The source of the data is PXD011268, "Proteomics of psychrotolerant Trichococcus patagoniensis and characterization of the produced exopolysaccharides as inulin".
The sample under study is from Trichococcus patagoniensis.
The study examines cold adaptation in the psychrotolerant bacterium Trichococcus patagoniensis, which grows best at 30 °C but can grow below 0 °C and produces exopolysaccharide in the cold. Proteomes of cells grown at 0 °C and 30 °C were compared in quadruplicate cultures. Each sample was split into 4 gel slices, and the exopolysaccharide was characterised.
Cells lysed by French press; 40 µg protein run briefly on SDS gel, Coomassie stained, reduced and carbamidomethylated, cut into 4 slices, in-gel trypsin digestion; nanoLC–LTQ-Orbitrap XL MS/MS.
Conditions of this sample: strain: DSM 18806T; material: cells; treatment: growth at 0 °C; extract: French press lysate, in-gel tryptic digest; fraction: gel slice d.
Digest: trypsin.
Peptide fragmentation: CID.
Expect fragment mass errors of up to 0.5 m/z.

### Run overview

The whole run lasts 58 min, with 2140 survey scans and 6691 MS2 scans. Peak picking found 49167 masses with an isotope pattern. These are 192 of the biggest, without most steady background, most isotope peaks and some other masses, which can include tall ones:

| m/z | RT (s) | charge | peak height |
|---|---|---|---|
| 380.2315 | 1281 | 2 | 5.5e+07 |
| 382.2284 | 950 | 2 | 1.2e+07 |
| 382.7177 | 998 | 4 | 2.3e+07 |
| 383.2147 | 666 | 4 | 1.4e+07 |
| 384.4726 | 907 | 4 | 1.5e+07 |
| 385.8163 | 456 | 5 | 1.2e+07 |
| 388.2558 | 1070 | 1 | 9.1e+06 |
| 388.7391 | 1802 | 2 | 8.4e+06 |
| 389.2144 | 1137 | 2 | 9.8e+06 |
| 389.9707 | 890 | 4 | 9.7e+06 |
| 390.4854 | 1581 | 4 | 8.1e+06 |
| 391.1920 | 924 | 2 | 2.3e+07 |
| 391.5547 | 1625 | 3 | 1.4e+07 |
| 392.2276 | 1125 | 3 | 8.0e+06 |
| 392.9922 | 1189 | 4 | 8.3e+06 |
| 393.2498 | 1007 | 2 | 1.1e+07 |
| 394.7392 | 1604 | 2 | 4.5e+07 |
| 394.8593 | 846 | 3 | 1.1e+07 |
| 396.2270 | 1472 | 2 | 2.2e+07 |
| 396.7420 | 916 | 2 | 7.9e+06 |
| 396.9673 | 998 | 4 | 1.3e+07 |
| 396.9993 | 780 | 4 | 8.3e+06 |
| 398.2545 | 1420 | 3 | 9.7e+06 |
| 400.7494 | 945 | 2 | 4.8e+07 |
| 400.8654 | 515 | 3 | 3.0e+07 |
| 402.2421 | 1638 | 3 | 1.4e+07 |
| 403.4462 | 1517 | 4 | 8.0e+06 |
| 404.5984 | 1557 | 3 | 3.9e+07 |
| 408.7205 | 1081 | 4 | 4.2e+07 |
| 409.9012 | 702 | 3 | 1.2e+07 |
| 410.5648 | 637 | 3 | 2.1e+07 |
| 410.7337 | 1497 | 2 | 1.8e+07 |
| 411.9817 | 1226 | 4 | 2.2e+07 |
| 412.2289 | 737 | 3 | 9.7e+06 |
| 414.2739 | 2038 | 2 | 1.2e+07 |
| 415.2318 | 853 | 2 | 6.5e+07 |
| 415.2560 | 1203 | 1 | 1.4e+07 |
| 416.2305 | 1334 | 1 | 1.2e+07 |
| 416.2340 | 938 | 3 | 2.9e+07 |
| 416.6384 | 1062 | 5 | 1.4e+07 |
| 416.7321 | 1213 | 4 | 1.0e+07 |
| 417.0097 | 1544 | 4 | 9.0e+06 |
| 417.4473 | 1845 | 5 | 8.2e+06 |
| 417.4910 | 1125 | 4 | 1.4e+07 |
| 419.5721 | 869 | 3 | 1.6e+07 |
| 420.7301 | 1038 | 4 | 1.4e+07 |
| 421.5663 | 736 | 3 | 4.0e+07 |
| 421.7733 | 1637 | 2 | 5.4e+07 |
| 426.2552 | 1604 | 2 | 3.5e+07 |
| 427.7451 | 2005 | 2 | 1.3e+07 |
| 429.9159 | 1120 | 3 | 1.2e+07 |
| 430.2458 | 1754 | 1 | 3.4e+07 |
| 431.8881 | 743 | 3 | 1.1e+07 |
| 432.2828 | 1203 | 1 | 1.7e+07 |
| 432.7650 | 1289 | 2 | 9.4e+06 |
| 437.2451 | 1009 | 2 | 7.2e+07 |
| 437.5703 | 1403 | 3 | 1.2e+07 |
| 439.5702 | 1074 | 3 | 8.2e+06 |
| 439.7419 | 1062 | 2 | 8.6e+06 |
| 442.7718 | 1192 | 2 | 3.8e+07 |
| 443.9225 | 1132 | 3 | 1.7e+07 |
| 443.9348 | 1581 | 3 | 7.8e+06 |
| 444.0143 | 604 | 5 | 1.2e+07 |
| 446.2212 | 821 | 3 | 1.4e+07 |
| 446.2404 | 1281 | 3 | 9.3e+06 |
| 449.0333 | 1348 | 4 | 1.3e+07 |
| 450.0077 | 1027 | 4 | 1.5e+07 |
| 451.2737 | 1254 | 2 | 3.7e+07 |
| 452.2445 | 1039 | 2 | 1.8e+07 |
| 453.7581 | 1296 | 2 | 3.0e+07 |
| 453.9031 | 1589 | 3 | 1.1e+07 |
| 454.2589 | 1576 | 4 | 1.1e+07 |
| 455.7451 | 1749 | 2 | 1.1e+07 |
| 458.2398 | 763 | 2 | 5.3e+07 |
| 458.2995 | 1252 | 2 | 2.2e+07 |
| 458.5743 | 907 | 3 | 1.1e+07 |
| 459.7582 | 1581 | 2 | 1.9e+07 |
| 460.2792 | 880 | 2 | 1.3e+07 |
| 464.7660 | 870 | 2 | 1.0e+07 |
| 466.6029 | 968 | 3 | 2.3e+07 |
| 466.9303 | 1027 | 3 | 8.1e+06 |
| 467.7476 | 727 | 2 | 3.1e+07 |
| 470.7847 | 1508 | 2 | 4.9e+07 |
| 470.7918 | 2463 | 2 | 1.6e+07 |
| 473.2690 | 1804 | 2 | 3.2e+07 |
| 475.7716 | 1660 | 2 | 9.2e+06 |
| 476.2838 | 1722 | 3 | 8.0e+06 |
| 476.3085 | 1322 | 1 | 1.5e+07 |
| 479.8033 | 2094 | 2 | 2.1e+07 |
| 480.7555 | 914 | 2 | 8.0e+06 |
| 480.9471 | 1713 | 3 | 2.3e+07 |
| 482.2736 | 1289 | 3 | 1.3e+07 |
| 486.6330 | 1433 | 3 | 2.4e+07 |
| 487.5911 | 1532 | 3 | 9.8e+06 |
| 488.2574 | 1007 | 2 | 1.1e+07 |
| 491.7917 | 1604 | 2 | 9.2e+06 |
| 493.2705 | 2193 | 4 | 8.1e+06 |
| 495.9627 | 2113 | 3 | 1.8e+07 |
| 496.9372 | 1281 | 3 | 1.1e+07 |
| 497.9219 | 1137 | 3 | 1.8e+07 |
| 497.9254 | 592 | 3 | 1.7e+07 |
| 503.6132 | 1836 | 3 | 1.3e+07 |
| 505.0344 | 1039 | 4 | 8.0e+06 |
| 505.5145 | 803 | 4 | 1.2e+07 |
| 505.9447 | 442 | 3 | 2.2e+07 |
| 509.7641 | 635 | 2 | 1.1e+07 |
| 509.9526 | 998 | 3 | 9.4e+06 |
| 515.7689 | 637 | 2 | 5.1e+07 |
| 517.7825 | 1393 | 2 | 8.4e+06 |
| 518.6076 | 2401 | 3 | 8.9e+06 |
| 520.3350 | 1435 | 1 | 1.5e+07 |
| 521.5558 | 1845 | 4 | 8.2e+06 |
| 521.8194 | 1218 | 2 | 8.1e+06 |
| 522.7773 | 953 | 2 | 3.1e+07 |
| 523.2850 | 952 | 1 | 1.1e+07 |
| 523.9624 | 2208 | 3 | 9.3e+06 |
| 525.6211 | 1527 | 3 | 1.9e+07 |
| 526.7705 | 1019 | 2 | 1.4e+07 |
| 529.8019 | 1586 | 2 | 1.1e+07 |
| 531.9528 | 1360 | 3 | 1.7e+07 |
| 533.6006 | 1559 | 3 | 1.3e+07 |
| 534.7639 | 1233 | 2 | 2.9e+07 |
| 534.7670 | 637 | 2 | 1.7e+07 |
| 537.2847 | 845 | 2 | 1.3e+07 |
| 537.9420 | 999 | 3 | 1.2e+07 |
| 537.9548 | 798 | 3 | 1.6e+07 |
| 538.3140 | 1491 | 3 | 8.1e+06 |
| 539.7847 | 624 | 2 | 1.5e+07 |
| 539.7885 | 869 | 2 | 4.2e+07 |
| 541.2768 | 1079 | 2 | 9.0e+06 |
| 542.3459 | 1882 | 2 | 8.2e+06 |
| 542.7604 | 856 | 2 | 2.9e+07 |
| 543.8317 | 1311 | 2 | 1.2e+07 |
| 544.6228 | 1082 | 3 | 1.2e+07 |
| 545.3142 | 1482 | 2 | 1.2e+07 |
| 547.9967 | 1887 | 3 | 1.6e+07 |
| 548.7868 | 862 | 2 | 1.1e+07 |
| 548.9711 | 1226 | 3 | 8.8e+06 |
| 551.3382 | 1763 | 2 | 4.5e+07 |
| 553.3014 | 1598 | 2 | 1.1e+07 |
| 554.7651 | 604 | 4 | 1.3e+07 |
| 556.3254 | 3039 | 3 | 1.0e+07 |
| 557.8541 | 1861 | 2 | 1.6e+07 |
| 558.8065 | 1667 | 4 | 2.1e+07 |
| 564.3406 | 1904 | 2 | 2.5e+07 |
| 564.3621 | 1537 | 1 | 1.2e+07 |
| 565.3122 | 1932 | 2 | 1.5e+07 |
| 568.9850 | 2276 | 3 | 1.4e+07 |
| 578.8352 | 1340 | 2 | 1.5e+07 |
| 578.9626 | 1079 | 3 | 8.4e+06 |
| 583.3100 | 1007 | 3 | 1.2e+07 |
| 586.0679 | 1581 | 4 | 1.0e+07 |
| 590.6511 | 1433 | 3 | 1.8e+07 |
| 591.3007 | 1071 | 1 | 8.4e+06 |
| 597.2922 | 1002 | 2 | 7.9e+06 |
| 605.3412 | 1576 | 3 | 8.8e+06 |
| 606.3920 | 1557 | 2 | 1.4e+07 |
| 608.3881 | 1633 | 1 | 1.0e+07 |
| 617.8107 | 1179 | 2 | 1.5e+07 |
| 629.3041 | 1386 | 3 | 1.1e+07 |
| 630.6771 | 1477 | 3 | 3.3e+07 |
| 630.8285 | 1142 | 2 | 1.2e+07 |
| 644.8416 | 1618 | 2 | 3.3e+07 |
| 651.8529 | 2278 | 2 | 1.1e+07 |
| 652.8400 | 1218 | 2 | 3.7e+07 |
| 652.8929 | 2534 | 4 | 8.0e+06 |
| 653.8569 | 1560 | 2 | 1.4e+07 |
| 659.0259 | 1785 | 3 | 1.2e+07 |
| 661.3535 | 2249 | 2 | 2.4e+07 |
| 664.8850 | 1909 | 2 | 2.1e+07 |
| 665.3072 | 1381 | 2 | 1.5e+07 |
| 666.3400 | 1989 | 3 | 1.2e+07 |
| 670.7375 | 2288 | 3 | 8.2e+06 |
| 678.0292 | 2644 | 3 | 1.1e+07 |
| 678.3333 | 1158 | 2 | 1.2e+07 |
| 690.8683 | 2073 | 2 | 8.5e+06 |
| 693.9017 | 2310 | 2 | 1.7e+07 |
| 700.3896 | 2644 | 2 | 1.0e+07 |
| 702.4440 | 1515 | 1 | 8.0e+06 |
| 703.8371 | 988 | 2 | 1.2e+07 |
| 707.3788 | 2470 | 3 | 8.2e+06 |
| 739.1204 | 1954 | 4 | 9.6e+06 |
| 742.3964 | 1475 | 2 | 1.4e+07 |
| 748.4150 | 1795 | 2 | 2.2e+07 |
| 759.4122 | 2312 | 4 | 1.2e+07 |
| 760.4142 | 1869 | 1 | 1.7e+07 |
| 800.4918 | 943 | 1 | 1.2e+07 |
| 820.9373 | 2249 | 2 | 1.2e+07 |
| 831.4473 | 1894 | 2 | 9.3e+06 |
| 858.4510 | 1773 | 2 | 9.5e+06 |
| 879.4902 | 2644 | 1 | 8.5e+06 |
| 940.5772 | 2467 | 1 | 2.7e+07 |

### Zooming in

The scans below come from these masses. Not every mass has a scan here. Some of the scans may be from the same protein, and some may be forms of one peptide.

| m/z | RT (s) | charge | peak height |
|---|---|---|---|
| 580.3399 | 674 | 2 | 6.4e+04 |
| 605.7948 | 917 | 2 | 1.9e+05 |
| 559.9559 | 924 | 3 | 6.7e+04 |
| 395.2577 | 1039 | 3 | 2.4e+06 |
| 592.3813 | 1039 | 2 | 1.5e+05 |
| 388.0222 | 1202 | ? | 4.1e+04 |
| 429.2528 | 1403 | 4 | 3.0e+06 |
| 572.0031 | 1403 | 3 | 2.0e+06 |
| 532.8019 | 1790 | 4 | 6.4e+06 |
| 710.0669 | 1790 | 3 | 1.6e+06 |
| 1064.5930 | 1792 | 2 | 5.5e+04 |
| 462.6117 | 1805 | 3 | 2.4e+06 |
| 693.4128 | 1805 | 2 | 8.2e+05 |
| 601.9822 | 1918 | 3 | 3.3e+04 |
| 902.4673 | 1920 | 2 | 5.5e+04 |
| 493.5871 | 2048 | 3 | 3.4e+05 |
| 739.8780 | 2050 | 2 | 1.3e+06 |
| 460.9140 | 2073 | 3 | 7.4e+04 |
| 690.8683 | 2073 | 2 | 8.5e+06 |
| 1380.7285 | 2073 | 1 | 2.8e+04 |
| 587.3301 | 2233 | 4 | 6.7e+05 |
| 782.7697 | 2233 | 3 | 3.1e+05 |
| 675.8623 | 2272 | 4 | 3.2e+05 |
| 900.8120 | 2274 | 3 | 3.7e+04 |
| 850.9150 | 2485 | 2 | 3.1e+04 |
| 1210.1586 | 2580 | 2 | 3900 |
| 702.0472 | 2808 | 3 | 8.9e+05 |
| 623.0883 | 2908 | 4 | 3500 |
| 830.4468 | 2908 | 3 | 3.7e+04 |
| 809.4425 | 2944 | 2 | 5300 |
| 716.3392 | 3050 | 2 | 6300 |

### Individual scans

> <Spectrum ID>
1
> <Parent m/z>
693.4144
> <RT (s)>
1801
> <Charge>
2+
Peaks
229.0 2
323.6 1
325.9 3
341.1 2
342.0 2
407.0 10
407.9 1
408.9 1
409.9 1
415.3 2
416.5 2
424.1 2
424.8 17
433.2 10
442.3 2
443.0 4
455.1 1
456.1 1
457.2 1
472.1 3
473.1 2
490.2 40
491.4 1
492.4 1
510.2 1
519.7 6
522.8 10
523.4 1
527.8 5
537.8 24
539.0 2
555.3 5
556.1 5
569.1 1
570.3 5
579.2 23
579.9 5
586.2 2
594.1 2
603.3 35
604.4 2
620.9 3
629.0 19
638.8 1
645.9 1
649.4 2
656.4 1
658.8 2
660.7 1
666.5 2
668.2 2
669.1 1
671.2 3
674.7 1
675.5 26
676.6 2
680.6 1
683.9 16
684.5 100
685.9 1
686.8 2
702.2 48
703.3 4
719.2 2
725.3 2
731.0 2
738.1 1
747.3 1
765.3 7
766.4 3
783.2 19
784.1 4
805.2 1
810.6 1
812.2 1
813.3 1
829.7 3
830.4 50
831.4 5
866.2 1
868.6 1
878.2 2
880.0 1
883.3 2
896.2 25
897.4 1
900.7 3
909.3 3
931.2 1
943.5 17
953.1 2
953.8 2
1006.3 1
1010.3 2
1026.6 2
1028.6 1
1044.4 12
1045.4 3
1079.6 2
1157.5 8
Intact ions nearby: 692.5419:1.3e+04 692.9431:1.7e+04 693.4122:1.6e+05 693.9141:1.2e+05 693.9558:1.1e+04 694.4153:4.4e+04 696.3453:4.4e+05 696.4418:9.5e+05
Best match: EVLTIKVLGGSNR
Assignment confidence: 99%
Peak annotations: 684.5 [parent-H2O^2] | 830.4 [y8] | 702.2 [y7] | 490.2 [y5] | 603.3 [y6] | 896.2 [b8] | 579.2 [y11^2] | 629.0 [y12^2] | 783.2 [b7] | 943.5 [y9] | 1044.4 [y10] | 433.2 [y4] | 522.8 [y10^2] | 1157.5 [y11] | 765.3 [b7-H2O] | 831.4 [y8 iso1] | 703.3 [y7 iso1] | 784.1 [b7 iso1] | 443.0 [b4] | 1045.4 [y10 iso1] | 586.2 [y6-NH3] | 604.4 [y6 iso1] | 1026.6 [y10-H2O] | 897.4 [b8 iso1] | 491.4 [y5 iso1]

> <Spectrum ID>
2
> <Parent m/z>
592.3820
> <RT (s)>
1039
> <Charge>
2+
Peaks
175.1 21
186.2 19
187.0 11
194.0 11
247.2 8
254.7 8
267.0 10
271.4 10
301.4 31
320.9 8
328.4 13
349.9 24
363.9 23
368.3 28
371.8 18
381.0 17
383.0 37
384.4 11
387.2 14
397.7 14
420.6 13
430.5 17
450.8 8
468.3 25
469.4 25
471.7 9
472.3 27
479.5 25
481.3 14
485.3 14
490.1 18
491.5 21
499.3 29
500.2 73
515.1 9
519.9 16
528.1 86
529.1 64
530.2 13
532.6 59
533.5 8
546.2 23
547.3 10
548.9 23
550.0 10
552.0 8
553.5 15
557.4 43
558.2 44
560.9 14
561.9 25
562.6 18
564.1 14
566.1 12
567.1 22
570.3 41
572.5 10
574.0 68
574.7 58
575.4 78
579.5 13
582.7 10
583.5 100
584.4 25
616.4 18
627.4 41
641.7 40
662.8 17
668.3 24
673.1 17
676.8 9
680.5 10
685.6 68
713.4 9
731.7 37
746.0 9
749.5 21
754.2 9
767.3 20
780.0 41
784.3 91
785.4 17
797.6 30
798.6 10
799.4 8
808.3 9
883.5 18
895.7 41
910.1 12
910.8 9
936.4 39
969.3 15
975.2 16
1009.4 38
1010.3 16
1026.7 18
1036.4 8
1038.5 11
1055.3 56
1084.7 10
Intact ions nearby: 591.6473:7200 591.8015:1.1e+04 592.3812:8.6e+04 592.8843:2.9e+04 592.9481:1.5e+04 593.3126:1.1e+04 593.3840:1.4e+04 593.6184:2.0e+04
Best match: KGDVVKAVIVR
Assignment confidence: 99%
Peak annotations: 583.5 [parent-H2O^2] | 784.3 [y7] | 500.2 [y9^2] | 685.6 [y6] | 557.4 [y5] | 627.4 [b6] | 797.6 [b8] | 499.3 [b5] | 468.3 [y4-H2O] | 175.1 [y1] | 186.2 [b2] | 883.5 [y8] | 785.4 [y7 iso1] | 481.3 [b5-H2O] | 387.2 [y3] | 680.5 [b7-H2O] | 798.6 [b8 iso1]

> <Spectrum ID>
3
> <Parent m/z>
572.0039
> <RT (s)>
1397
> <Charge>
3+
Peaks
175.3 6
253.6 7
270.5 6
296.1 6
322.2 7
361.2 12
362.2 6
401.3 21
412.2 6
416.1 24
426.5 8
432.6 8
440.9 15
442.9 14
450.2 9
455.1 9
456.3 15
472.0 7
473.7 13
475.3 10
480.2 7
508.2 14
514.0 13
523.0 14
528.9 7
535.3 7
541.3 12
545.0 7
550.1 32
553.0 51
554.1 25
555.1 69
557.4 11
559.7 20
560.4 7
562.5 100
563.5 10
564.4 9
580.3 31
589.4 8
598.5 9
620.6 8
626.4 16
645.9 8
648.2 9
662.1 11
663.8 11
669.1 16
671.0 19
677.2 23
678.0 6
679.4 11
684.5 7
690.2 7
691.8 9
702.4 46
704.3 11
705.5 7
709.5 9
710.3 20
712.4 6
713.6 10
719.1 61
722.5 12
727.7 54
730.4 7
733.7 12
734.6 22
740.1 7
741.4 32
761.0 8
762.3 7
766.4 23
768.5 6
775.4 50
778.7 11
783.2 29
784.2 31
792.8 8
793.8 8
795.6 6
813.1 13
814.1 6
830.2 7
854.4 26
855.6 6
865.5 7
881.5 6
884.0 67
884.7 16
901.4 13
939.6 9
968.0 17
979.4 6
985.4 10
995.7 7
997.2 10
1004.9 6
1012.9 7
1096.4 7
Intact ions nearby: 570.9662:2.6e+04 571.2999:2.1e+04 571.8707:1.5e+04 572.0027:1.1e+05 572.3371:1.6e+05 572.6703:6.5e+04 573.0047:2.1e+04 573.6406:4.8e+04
Best match: LRVADNSGAKEVLTIK
Assignment confidence: 99%
Peak annotations: 555.1 [b5] | 727.7 [b14^2] | 775.4 [b15-H2O^2] | 702.4 [y6] | 580.3 [y11^2] | 784.2 [b15^2] | 677.2 [b13^2] | 669.1 [b6] | 901.4 [y8] | 361.2 [y3] | 620.6 [b12^2]

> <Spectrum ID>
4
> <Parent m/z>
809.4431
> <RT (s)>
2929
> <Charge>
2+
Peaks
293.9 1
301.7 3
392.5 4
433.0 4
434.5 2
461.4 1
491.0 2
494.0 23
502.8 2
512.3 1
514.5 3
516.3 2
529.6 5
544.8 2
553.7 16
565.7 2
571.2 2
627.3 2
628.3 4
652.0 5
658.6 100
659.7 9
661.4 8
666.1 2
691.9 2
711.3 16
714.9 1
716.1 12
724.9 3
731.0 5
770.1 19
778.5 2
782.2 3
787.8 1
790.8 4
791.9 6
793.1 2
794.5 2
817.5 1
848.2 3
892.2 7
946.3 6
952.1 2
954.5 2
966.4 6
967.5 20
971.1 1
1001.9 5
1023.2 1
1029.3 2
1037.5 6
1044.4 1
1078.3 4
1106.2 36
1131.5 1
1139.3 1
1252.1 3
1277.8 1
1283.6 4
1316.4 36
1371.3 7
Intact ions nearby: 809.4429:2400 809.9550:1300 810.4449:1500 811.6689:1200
Best match: TSLPLPETIAETFAK
Assignment confidence: 60%
Peak annotations: 658.6 [y12^2] | 1316.4 [y12] | 1106.2 [y10] | 494.0 [b5-H2O] | 553.7 [y10^2]

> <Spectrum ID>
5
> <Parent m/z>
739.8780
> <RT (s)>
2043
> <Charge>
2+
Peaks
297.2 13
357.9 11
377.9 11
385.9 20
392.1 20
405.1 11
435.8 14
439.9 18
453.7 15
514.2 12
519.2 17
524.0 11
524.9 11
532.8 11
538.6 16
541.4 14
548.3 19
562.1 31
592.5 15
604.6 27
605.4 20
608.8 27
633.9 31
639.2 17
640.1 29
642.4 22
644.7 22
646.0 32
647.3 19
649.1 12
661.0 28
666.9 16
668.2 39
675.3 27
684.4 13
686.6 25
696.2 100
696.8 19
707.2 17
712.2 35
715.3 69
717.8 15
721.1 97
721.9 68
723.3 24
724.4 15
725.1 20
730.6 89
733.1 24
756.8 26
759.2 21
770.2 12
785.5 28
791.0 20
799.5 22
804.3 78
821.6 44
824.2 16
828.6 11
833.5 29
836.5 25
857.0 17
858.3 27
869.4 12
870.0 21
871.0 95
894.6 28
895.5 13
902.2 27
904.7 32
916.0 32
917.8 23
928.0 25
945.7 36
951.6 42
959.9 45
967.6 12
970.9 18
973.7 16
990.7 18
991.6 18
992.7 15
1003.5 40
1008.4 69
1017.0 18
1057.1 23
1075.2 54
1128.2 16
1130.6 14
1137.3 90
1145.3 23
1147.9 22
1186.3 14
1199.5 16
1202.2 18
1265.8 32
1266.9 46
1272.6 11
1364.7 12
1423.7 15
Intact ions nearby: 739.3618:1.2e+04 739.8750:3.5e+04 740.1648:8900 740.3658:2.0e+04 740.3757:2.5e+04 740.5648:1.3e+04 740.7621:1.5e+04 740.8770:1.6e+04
Best match: VLEEGFASLEADAK
Assignment confidence: 99%
Peak annotations: 1137.3 [y11] | 730.6 [parent-H2O^2] | 804.3 [y8] | 1008.4 [y10] | 1075.2 [b10] | 951.6 [y9] | 646.0 [y6] | 633.9 [y12^2] | 833.5 [b8] | 675.3 [b6] | 733.1 [y7]

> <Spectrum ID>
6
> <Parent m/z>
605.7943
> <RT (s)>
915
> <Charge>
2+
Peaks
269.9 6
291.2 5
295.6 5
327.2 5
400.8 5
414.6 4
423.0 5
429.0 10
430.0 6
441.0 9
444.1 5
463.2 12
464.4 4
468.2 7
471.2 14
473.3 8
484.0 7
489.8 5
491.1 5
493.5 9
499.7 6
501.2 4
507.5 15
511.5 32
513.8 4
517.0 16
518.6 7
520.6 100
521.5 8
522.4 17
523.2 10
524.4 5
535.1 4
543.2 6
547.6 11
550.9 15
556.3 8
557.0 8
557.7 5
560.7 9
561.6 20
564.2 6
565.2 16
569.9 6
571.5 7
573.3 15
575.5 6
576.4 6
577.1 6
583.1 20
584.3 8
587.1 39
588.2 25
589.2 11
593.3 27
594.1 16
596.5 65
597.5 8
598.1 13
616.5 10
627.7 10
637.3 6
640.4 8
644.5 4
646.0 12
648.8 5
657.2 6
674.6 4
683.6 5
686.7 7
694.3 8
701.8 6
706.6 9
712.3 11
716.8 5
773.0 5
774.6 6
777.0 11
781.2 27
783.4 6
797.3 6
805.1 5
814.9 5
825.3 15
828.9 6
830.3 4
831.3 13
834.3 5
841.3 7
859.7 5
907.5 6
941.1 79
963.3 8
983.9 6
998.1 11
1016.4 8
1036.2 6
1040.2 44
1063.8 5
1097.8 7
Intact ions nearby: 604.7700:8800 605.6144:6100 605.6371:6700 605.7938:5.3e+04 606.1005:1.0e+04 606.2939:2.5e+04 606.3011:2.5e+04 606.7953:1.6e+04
Best match: AVVC[+57.0215]SEPYSAK
Assignment confidence: 95%
Peak annotations: 520.6 [y9^2] | 941.1 [y8] | 596.5 [parent-H2O^2] | 1040.2 [y9] | 511.5 [y9-H2O^2] | 781.2 [y7] | 517.0 [b5] | 565.2 [y5] | 471.2 [y8^2] | 646.0 [b6] | 694.3 [y6] | 468.2 [y4] | 269.9 [b3]

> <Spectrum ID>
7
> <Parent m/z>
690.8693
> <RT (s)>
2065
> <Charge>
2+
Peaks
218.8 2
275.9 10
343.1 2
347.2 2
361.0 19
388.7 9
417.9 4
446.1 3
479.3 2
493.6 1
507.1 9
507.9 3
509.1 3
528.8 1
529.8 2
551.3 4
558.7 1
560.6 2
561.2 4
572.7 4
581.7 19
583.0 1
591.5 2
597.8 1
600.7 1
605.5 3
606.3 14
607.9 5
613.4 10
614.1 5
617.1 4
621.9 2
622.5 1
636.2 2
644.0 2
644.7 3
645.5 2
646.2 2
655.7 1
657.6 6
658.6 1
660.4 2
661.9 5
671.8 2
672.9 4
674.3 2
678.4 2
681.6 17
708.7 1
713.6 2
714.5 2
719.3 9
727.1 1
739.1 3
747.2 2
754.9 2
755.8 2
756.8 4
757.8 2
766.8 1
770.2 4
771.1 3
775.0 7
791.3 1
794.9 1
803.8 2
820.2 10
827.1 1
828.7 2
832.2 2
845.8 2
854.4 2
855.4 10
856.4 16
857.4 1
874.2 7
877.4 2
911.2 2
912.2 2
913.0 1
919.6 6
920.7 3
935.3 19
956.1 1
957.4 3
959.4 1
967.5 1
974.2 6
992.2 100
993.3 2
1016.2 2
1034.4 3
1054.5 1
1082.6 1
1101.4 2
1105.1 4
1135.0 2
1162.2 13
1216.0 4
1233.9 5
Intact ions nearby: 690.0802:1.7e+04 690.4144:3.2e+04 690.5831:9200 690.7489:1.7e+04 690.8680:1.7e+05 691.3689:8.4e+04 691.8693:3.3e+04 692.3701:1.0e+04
Best match: FAGIGDTIVC[+57.0215]TVK
Assignment confidence: 99%
Peak annotations: 992.2 [y9] | 935.3 [y8] | 581.7 [y11^2] | 361.0 [a4] | 681.6 [parent-H2O^2] | 856.4 [b9-H2O] | 606.3 [y5] | 1162.2 [y11] | 275.9 [b3] | 820.2 [y7] | 719.3 [y6] | 507.1 [y4] | 874.2 [b9] | 974.2 [y9-H2O] | 561.2 [b6] | 617.1 [y12^2] | 417.9 [a5] | 446.1 [b5] | 507.9 [y4 iso1] | 1034.4 [b10] | 644.0 [b7-H2O] | 218.8 [b2] | 993.3 [y9 iso1] | 857.4 [b9-H2O iso1]

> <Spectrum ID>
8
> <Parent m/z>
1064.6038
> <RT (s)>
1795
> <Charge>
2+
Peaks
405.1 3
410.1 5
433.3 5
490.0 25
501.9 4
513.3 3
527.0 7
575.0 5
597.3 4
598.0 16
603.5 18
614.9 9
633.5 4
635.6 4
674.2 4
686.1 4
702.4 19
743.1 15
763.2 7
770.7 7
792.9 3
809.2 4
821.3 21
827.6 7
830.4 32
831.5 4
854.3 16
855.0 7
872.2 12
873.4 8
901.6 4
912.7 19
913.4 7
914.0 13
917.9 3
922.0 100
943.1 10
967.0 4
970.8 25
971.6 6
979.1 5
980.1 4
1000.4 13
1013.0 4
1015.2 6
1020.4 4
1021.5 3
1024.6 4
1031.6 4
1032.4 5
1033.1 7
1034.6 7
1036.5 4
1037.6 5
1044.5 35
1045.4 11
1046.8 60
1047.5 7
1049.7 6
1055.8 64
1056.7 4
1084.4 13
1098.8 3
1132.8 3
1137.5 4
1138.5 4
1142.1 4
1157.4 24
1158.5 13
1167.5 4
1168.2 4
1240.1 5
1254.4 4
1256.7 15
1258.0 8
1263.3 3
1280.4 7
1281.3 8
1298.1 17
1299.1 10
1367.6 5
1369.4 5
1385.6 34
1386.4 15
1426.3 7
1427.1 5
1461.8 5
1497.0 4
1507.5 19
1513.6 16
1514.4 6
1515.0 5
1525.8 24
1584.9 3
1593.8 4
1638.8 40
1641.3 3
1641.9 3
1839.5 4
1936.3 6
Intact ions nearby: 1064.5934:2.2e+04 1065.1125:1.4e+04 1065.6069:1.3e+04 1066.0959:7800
Relative to scan 1, the neutral mass is about 742.38 Da heavier. The peaks in common include scan 1's y5, y6, y7, y8 and y10. Moved by the same mass: scan 1's b7 to 1525.8 (b15 here), b8 to 1638.8 (b16 here).
Best match: VADNSGAKEVLTIKVLGGSNR
Assignment confidence: 99%
Peak annotations: 922.0 [y18^2] | 1055.8 [parent-H2O^2] | 1638.8 [b16] | 1044.5 [y10] | 1385.6 [y13] | 830.4 [y8] | 490.0 [y5] | 1157.4 [y11 or a12] | 1525.8 [b15] | 821.3 [y16^2] | 1507.5 [b15-H2O] | 702.4 [y7] | 603.5 [y6] | 854.3 [b9-H2O] | 598.0 [b7-NH3] | 1513.6 [y14] | 743.1 [b8] | 1256.7 [y12] | 1084.4 [b11] | 872.2 [b9] | 1045.4 [y10 iso1] | 614.9 [b7] | 873.4 [b9 iso1] | 527.0 [b6-NH3] | 1167.5 [b12-H2O] | 597.3 [b7-H2O] | 831.5 [y8 iso1] | 1584.9 [y15] | 792.9 [y15^2] | 1641.9 [y16]

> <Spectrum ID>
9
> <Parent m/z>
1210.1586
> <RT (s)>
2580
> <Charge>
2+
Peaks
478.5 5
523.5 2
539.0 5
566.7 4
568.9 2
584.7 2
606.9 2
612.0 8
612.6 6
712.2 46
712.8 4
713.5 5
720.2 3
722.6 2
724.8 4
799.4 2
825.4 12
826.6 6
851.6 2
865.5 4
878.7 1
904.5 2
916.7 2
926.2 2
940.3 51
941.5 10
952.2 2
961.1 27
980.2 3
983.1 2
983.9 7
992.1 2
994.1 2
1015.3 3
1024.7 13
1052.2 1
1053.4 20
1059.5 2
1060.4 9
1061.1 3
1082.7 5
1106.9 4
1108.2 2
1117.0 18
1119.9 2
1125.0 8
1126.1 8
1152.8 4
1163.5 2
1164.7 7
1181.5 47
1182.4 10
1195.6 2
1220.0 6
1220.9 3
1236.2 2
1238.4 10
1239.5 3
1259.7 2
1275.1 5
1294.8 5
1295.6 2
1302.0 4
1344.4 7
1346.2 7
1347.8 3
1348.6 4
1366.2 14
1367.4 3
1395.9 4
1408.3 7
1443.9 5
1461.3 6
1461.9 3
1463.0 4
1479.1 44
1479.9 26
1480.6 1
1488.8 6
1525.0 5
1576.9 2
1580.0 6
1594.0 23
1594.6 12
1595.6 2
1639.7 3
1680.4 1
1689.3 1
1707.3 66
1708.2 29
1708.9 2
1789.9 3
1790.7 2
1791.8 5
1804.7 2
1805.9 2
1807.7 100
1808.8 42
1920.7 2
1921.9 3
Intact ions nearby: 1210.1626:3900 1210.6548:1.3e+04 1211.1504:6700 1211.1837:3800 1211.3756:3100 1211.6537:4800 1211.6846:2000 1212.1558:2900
Best match: DALAQLPADETIQIDLPNQVVR
Assignment confidence: 99%
Peak annotations: 1807.7 [y16] | 940.3 [y8] | 1181.5 [y10] | 712.2 [y6] | 1808.8 [y16 iso1] | 961.1 [y17^2] | 1053.4 [y9] | 1117.0 [y20^2] | 825.4 [y7] | 1594.6 [b15] | 1182.4 [y10 iso1] | 941.5 [y8 iso1] | 1238.4 [b12] | 1060.4 [y19^2] | 612.0 [b6] | 826.6 [y7 iso1] | 1348.6 [b13-H2O] | 1789.9 [y16-H2O] | 1639.7 [y14] | 1239.5 [b12 iso1] | 1804.7 [b17] | 1805.9 [b17 iso1] | 1595.6 [b15 iso1] | 904.5 [y16^2]

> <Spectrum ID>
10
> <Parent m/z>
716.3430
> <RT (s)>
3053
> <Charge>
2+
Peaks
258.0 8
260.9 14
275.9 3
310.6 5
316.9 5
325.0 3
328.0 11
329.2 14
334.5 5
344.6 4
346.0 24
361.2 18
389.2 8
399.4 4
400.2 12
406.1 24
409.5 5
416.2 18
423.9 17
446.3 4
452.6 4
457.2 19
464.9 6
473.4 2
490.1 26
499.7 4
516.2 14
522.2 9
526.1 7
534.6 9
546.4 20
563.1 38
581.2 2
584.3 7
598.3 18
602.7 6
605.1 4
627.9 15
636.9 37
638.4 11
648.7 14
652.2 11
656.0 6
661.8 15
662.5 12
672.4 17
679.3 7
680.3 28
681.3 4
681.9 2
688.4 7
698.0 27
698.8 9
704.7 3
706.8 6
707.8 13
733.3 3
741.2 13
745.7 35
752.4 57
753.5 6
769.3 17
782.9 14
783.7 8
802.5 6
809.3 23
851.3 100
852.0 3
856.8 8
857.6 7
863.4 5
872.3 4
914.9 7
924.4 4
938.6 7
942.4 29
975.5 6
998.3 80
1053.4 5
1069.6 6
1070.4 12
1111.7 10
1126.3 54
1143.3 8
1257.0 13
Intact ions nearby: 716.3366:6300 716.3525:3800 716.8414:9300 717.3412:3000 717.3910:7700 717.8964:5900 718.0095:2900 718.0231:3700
Best match: TGFGAFVFDEWR
Assignment confidence: 99%
Peak annotations: 851.3 [y6] | 998.3 [y7] | 752.4 [y5] | 1126.3 [y9] | 942.4 [b9] | 680.3 [b7] | 490.1 [y3] | 406.1 [a5] | 809.3 [b8-H2O] | 416.2 [b5-H2O] | 361.2 [y2] | 753.5 [y5 iso1] | 1069.6 [y8] | 1053.4 [b10-H2O] | 499.7 [y7^2] | 681.3 [b7 iso1] | 605.1 [y4] | 924.4 [b9-H2O] | 581.2 [b6]

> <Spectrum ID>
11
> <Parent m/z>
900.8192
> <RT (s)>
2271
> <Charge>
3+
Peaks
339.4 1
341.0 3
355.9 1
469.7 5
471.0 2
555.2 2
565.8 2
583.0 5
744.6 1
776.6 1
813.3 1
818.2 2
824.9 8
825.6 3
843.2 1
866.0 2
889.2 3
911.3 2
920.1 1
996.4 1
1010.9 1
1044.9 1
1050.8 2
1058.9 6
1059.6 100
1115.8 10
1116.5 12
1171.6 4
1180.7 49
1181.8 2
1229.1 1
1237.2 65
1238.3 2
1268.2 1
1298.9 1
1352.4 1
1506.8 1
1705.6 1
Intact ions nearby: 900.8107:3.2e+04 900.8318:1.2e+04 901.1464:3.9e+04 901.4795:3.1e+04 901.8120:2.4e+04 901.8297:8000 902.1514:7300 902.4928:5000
Best match: NIIEIPLSDAEQEKMDLSANTLKK
Assignment confidence: 90%
Peak annotations: 1059.6 [y19^2] | 1237.2 [y22^2] | 1180.7 [y21^2] | 1116.5 [y20^2] | 824.9 [y22^3] | 583.0 [b5] | 1171.6 [y21-H2O^2] | 341.0 [b3]

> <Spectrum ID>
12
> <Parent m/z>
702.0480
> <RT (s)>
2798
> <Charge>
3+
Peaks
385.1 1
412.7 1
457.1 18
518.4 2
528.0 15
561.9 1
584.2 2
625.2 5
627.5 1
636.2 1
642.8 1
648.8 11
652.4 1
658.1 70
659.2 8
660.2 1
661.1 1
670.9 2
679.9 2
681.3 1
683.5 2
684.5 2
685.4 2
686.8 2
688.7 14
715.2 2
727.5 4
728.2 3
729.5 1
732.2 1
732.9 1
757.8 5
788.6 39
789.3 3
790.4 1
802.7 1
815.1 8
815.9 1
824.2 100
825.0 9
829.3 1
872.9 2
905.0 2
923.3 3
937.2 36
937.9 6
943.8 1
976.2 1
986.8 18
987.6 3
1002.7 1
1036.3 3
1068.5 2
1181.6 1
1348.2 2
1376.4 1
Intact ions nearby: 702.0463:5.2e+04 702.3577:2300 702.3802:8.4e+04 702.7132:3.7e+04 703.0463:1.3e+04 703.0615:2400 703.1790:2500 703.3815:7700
Best match: ELRDNNYMKIVSLAPEVL
Assignment confidence: 99%
Peak annotations: 824.2 [b14^2] | 788.6 [b13^2] | 937.2 [b16^2] | 457.1 [y4] | 986.8 [b17^2] | 528.0 [y5] | 688.7 [b11^2] | 625.2 [b16^3] | 1036.3 [b8] | 728.2 [y7] | 679.9 [b11-H2O^2] | 872.9 [b15^2]

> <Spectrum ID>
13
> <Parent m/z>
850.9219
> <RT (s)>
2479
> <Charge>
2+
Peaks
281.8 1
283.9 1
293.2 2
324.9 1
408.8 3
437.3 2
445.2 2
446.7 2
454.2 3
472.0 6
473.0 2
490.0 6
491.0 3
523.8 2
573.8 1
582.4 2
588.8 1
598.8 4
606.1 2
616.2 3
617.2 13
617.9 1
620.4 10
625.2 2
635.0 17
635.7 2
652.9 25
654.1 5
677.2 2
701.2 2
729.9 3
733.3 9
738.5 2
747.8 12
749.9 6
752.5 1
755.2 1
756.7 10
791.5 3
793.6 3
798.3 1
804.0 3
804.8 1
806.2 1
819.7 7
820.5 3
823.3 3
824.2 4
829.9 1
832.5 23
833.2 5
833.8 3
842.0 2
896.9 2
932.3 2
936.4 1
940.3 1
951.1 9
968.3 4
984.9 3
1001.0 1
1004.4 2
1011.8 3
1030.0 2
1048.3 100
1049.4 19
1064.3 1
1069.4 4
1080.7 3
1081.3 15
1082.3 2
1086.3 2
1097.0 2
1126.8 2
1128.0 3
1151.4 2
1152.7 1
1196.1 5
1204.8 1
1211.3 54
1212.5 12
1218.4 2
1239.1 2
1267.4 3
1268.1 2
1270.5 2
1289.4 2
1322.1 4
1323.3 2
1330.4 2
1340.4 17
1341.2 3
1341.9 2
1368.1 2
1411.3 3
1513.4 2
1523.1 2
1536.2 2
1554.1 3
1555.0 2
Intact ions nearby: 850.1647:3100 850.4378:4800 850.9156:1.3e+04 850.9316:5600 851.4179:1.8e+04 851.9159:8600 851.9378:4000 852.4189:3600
Best match: TSTAEYPFAIDATWK
Assignment confidence: 99%
Peak annotations: 1048.3 [y9] | 1211.3 [y10] | 652.9 [b6] | 1049.4 [y9 iso1] | 1340.4 [y11] | 635.0 [b6-H2O] | 1081.3 [b10] | 747.8 [y13-H2O^2] | 1212.5 [y10 iso1] | 620.4 [y5] | 756.7 [y13^2] | 951.1 [y8] | 733.3 [y6] | 749.9 [b7] | 490.0 [b5] | 472.0 [b5-H2O] | 968.3 [b9] | 1267.4 [b12] | 1341.2 [y11 iso1] | 1411.3 [y12] | 606.1 [y10^2] | 1082.3 [b10 iso1] | 473.0 [b5-H2O iso1]

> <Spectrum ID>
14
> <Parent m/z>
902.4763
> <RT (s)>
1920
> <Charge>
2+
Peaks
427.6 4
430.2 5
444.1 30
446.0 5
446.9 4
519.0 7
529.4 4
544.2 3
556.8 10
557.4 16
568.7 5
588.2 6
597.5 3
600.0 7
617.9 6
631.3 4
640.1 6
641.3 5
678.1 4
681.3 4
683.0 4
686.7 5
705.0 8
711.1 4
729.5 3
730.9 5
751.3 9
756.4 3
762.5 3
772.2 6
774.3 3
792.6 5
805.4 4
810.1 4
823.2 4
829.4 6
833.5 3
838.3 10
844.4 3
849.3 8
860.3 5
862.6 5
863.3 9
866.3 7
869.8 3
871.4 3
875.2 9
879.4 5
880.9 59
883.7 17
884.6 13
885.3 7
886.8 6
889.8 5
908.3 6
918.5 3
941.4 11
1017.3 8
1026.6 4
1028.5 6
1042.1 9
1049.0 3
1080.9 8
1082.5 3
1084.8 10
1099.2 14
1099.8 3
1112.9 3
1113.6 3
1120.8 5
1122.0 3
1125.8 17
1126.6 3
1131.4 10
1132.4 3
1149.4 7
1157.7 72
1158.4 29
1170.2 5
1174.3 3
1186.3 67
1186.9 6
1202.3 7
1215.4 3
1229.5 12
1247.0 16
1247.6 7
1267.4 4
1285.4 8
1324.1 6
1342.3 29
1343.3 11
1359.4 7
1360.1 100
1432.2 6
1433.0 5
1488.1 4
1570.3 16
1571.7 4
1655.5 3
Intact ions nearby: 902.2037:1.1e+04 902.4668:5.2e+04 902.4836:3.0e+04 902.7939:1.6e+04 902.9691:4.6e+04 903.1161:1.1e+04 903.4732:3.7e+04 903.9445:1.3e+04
Best match: DAGGAFVSGTGNNVLPISK
Assignment confidence: 99%
Peak annotations: 1186.3 [y12] | 444.1 [y4] | 1342.3 [b15-H2O] | 557.4 [y5] | 1099.2 [y11] | 1229.5 [b14-H2O] | 1343.3 [b15-H2O iso1] | 941.4 [y9] | 1131.4 [b13-NH3] | 863.3 [b10] | 705.0 [b8] | 1285.4 [y13] | 1017.3 [b12-NH3] | 866.3 [y8-H2O] | 519.0 [b6] | 1132.4 [b13-NH3 iso1] | 1082.5 [y11-NH3]

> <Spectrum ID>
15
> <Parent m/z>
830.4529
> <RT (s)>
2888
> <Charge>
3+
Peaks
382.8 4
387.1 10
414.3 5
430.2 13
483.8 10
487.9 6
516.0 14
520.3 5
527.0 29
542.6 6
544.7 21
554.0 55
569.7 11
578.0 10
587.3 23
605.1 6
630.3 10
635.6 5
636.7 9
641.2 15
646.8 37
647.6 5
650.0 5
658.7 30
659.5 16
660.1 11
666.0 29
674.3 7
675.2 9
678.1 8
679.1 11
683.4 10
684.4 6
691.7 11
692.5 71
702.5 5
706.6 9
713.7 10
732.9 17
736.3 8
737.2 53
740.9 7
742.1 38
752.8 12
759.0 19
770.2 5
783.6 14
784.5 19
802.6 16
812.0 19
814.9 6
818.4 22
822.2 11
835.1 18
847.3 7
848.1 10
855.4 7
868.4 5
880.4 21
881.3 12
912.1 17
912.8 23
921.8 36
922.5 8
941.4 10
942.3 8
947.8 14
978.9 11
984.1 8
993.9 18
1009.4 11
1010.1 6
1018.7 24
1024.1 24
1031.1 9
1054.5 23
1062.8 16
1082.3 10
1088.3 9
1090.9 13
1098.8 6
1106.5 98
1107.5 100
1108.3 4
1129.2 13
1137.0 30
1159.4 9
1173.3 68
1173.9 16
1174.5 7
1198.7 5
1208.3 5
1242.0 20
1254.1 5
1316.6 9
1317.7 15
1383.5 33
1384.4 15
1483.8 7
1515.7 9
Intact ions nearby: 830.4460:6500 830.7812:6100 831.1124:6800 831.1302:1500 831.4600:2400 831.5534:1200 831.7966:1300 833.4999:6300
Best match: FQEEIPKTSLPLPETIAETFAK
Assignment confidence: 99%
Peak annotations: 1107.5 [y20^2] | 1106.5 [y10] | 692.5 [b12^2] | 1173.3 [b10] | 554.0 [y10^2] | 646.8 [b5 or y18-H2O^3] | 921.8 [y17^2] | 1383.5 [b12] | 1137.0 [b20^2] | 658.7 [y12^2] | 666.0 [y6] | 587.3 [b10^2] | 912.8 [b16^2 or y17-H2O^2] | 759.0 [y14^2] | 1062.8 [b19^2] | 1384.4 [b12 iso1] | 947.8 [b17^2] | 516.0 [b4-H2O] | 1009.4 [y9] | 1088.3 [y10-H2O] | 1316.6 [y12] | 740.9 [b13^2] | 635.6 [b11^2]

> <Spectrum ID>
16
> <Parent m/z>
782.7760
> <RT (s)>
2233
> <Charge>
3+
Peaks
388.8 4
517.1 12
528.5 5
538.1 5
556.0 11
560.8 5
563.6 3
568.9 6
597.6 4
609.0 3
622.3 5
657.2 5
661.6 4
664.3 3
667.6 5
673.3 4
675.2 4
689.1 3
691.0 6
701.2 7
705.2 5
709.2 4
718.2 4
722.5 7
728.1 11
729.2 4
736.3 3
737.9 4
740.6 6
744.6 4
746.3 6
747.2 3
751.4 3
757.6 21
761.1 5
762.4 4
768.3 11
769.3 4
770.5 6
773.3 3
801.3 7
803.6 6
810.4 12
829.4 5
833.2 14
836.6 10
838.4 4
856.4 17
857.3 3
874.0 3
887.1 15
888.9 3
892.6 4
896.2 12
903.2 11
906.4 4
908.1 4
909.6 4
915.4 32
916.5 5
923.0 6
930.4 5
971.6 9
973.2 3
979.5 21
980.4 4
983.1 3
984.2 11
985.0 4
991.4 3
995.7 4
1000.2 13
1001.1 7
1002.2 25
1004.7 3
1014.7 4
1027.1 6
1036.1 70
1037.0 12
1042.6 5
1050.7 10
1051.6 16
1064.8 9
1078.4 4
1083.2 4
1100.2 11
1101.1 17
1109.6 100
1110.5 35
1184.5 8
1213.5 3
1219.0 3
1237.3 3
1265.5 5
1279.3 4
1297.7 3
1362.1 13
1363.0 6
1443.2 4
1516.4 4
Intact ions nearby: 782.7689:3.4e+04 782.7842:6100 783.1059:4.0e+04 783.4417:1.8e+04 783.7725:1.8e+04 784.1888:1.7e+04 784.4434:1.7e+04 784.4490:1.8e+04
Best match: KFAGIGDTIVC[+57.0215]TVKQATPGGVVK
Assignment confidence: 99%
Peak annotations: 1109.6 [y22^2] | 1036.1 [y21^2] | 915.4 [y18^2] | 1002.2 [b10] | 856.4 [y9] | 1000.2 [y20^2] | 517.1 [b5] | 896.2 [b17^2] | 728.1 [y8] | 556.0 [y6] | 903.2 [b9] | 984.2 [y10] | 1100.2 [b22^2 or y22-H2O^2] | 836.6 [b16-NH3^2 or b16-H2O^2] | 1050.7 [b21^2] | 971.6 [y19^2] | 1184.5 [y12] | 657.2 [y7] | 829.4 [y16^2] | 729.2 [y8 iso1] | 985.0 [y10 iso1] | 857.3 [y9 iso1] | 689.1 [b7]

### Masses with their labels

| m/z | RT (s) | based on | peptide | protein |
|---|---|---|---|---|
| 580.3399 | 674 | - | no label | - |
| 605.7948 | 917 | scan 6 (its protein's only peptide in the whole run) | AVVC[+57.0215]SEPYSAK | Ribose-5-phosphate isomerase (A0A2T5IFT4) (rests on one peptide) |
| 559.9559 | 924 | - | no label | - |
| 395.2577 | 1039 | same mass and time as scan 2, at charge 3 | KGDVVKAVIVR | rplN |
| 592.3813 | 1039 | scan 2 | KGDVVKAVIVR | rplN |
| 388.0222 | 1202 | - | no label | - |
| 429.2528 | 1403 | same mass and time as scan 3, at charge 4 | LRVADNSGAKEVLTIK | rplN |
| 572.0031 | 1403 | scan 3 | LRVADNSGAKEVLTIK | rplN |
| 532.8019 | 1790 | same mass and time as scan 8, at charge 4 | VADNSGAKEVLTIKVLGGSNR | rplN |
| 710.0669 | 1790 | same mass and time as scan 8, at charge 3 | VADNSGAKEVLTIKVLGGSNR | rplN |
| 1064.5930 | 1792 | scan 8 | VADNSGAKEVLTIKVLGGSNR | rplN |
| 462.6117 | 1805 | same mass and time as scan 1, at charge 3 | EVLTIKVLGGSNR | rplN |
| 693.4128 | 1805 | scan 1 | EVLTIKVLGGSNR | rplN |
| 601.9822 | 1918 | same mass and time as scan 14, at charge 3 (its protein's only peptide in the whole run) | DAGGAFVSGTGNNVLPISK | Branched-chain amino acid aminotransferase (A0A2T5IAU0) (rests on one peptide) |
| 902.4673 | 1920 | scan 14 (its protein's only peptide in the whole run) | DAGGAFVSGTGNNVLPISK | Branched-chain amino acid aminotransferase (A0A2T5IAU0) (rests on one peptide) |
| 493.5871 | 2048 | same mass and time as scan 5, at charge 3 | VLEEGFASLEADAK | ldh |
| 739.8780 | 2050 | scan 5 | VLEEGFASLEADAK | ldh |
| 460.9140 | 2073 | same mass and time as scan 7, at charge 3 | FAGIGDTIVC[+57.0215]TVK | rplN |
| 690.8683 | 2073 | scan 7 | FAGIGDTIVC[+57.0215]TVK | rplN |
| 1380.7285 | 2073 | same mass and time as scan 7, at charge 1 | FAGIGDTIVC[+57.0215]TVK | rplN |
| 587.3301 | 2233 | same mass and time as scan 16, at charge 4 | KFAGIGDTIVC[+57.0215]TVKQATPGGVVK | rplN |
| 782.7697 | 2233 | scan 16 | KFAGIGDTIVC[+57.0215]TVKQATPGGVVK | rplN |
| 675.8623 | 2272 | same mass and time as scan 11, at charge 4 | NIIEIPLSDAEQEKMDLSANTLKK | ldh |
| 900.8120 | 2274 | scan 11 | NIIEIPLSDAEQEKMDLSANTLKK | ldh |
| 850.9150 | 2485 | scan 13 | TSTAEYPFAIDATWK | leuD |
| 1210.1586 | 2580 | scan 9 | DALAQLPADETIQIDLPNQVVR | leuD |
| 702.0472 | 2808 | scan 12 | ELRDNNYMKIVSLAPEVL | rplN |
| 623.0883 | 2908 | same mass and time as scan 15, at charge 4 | FQEEIPKTSLPLPETIAETFAK | DegV family protein with EDD domain (A0A2T5IDA6) |
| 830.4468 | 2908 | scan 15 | FQEEIPKTSLPLPETIAETFAK | DegV family protein with EDD domain (A0A2T5IDA6) |
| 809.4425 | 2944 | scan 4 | TSLPLPETIAETFAK (uncertain) | DegV family protein with EDD domain (A0A2T5IDA6), if the peptide is right |
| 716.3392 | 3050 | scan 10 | TGFGAFVFDEWR | leuD |

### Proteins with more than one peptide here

- Scans 1, 2, 3, 7, 8, 12 and 16: 7 peptides of Large ribosomal subunit protein uL14 (rplN, A0A2T5IP84). These scans cover residues 8-64 and 105-122 of its 122 residues.
- Scans 5 and 11: 2 peptides of L-lactate dehydrogenase (ldh, A0A2T5IPC0). These scans cover residues 288-325 of its 325 residues.
- Scans 9, 10 and 13: 3 peptides of 3-isopropylmalate dehydratase small subunit (leuD, A0A2T5IAV1). These scans cover residues 36-47 and 127-163 of its 195 residues.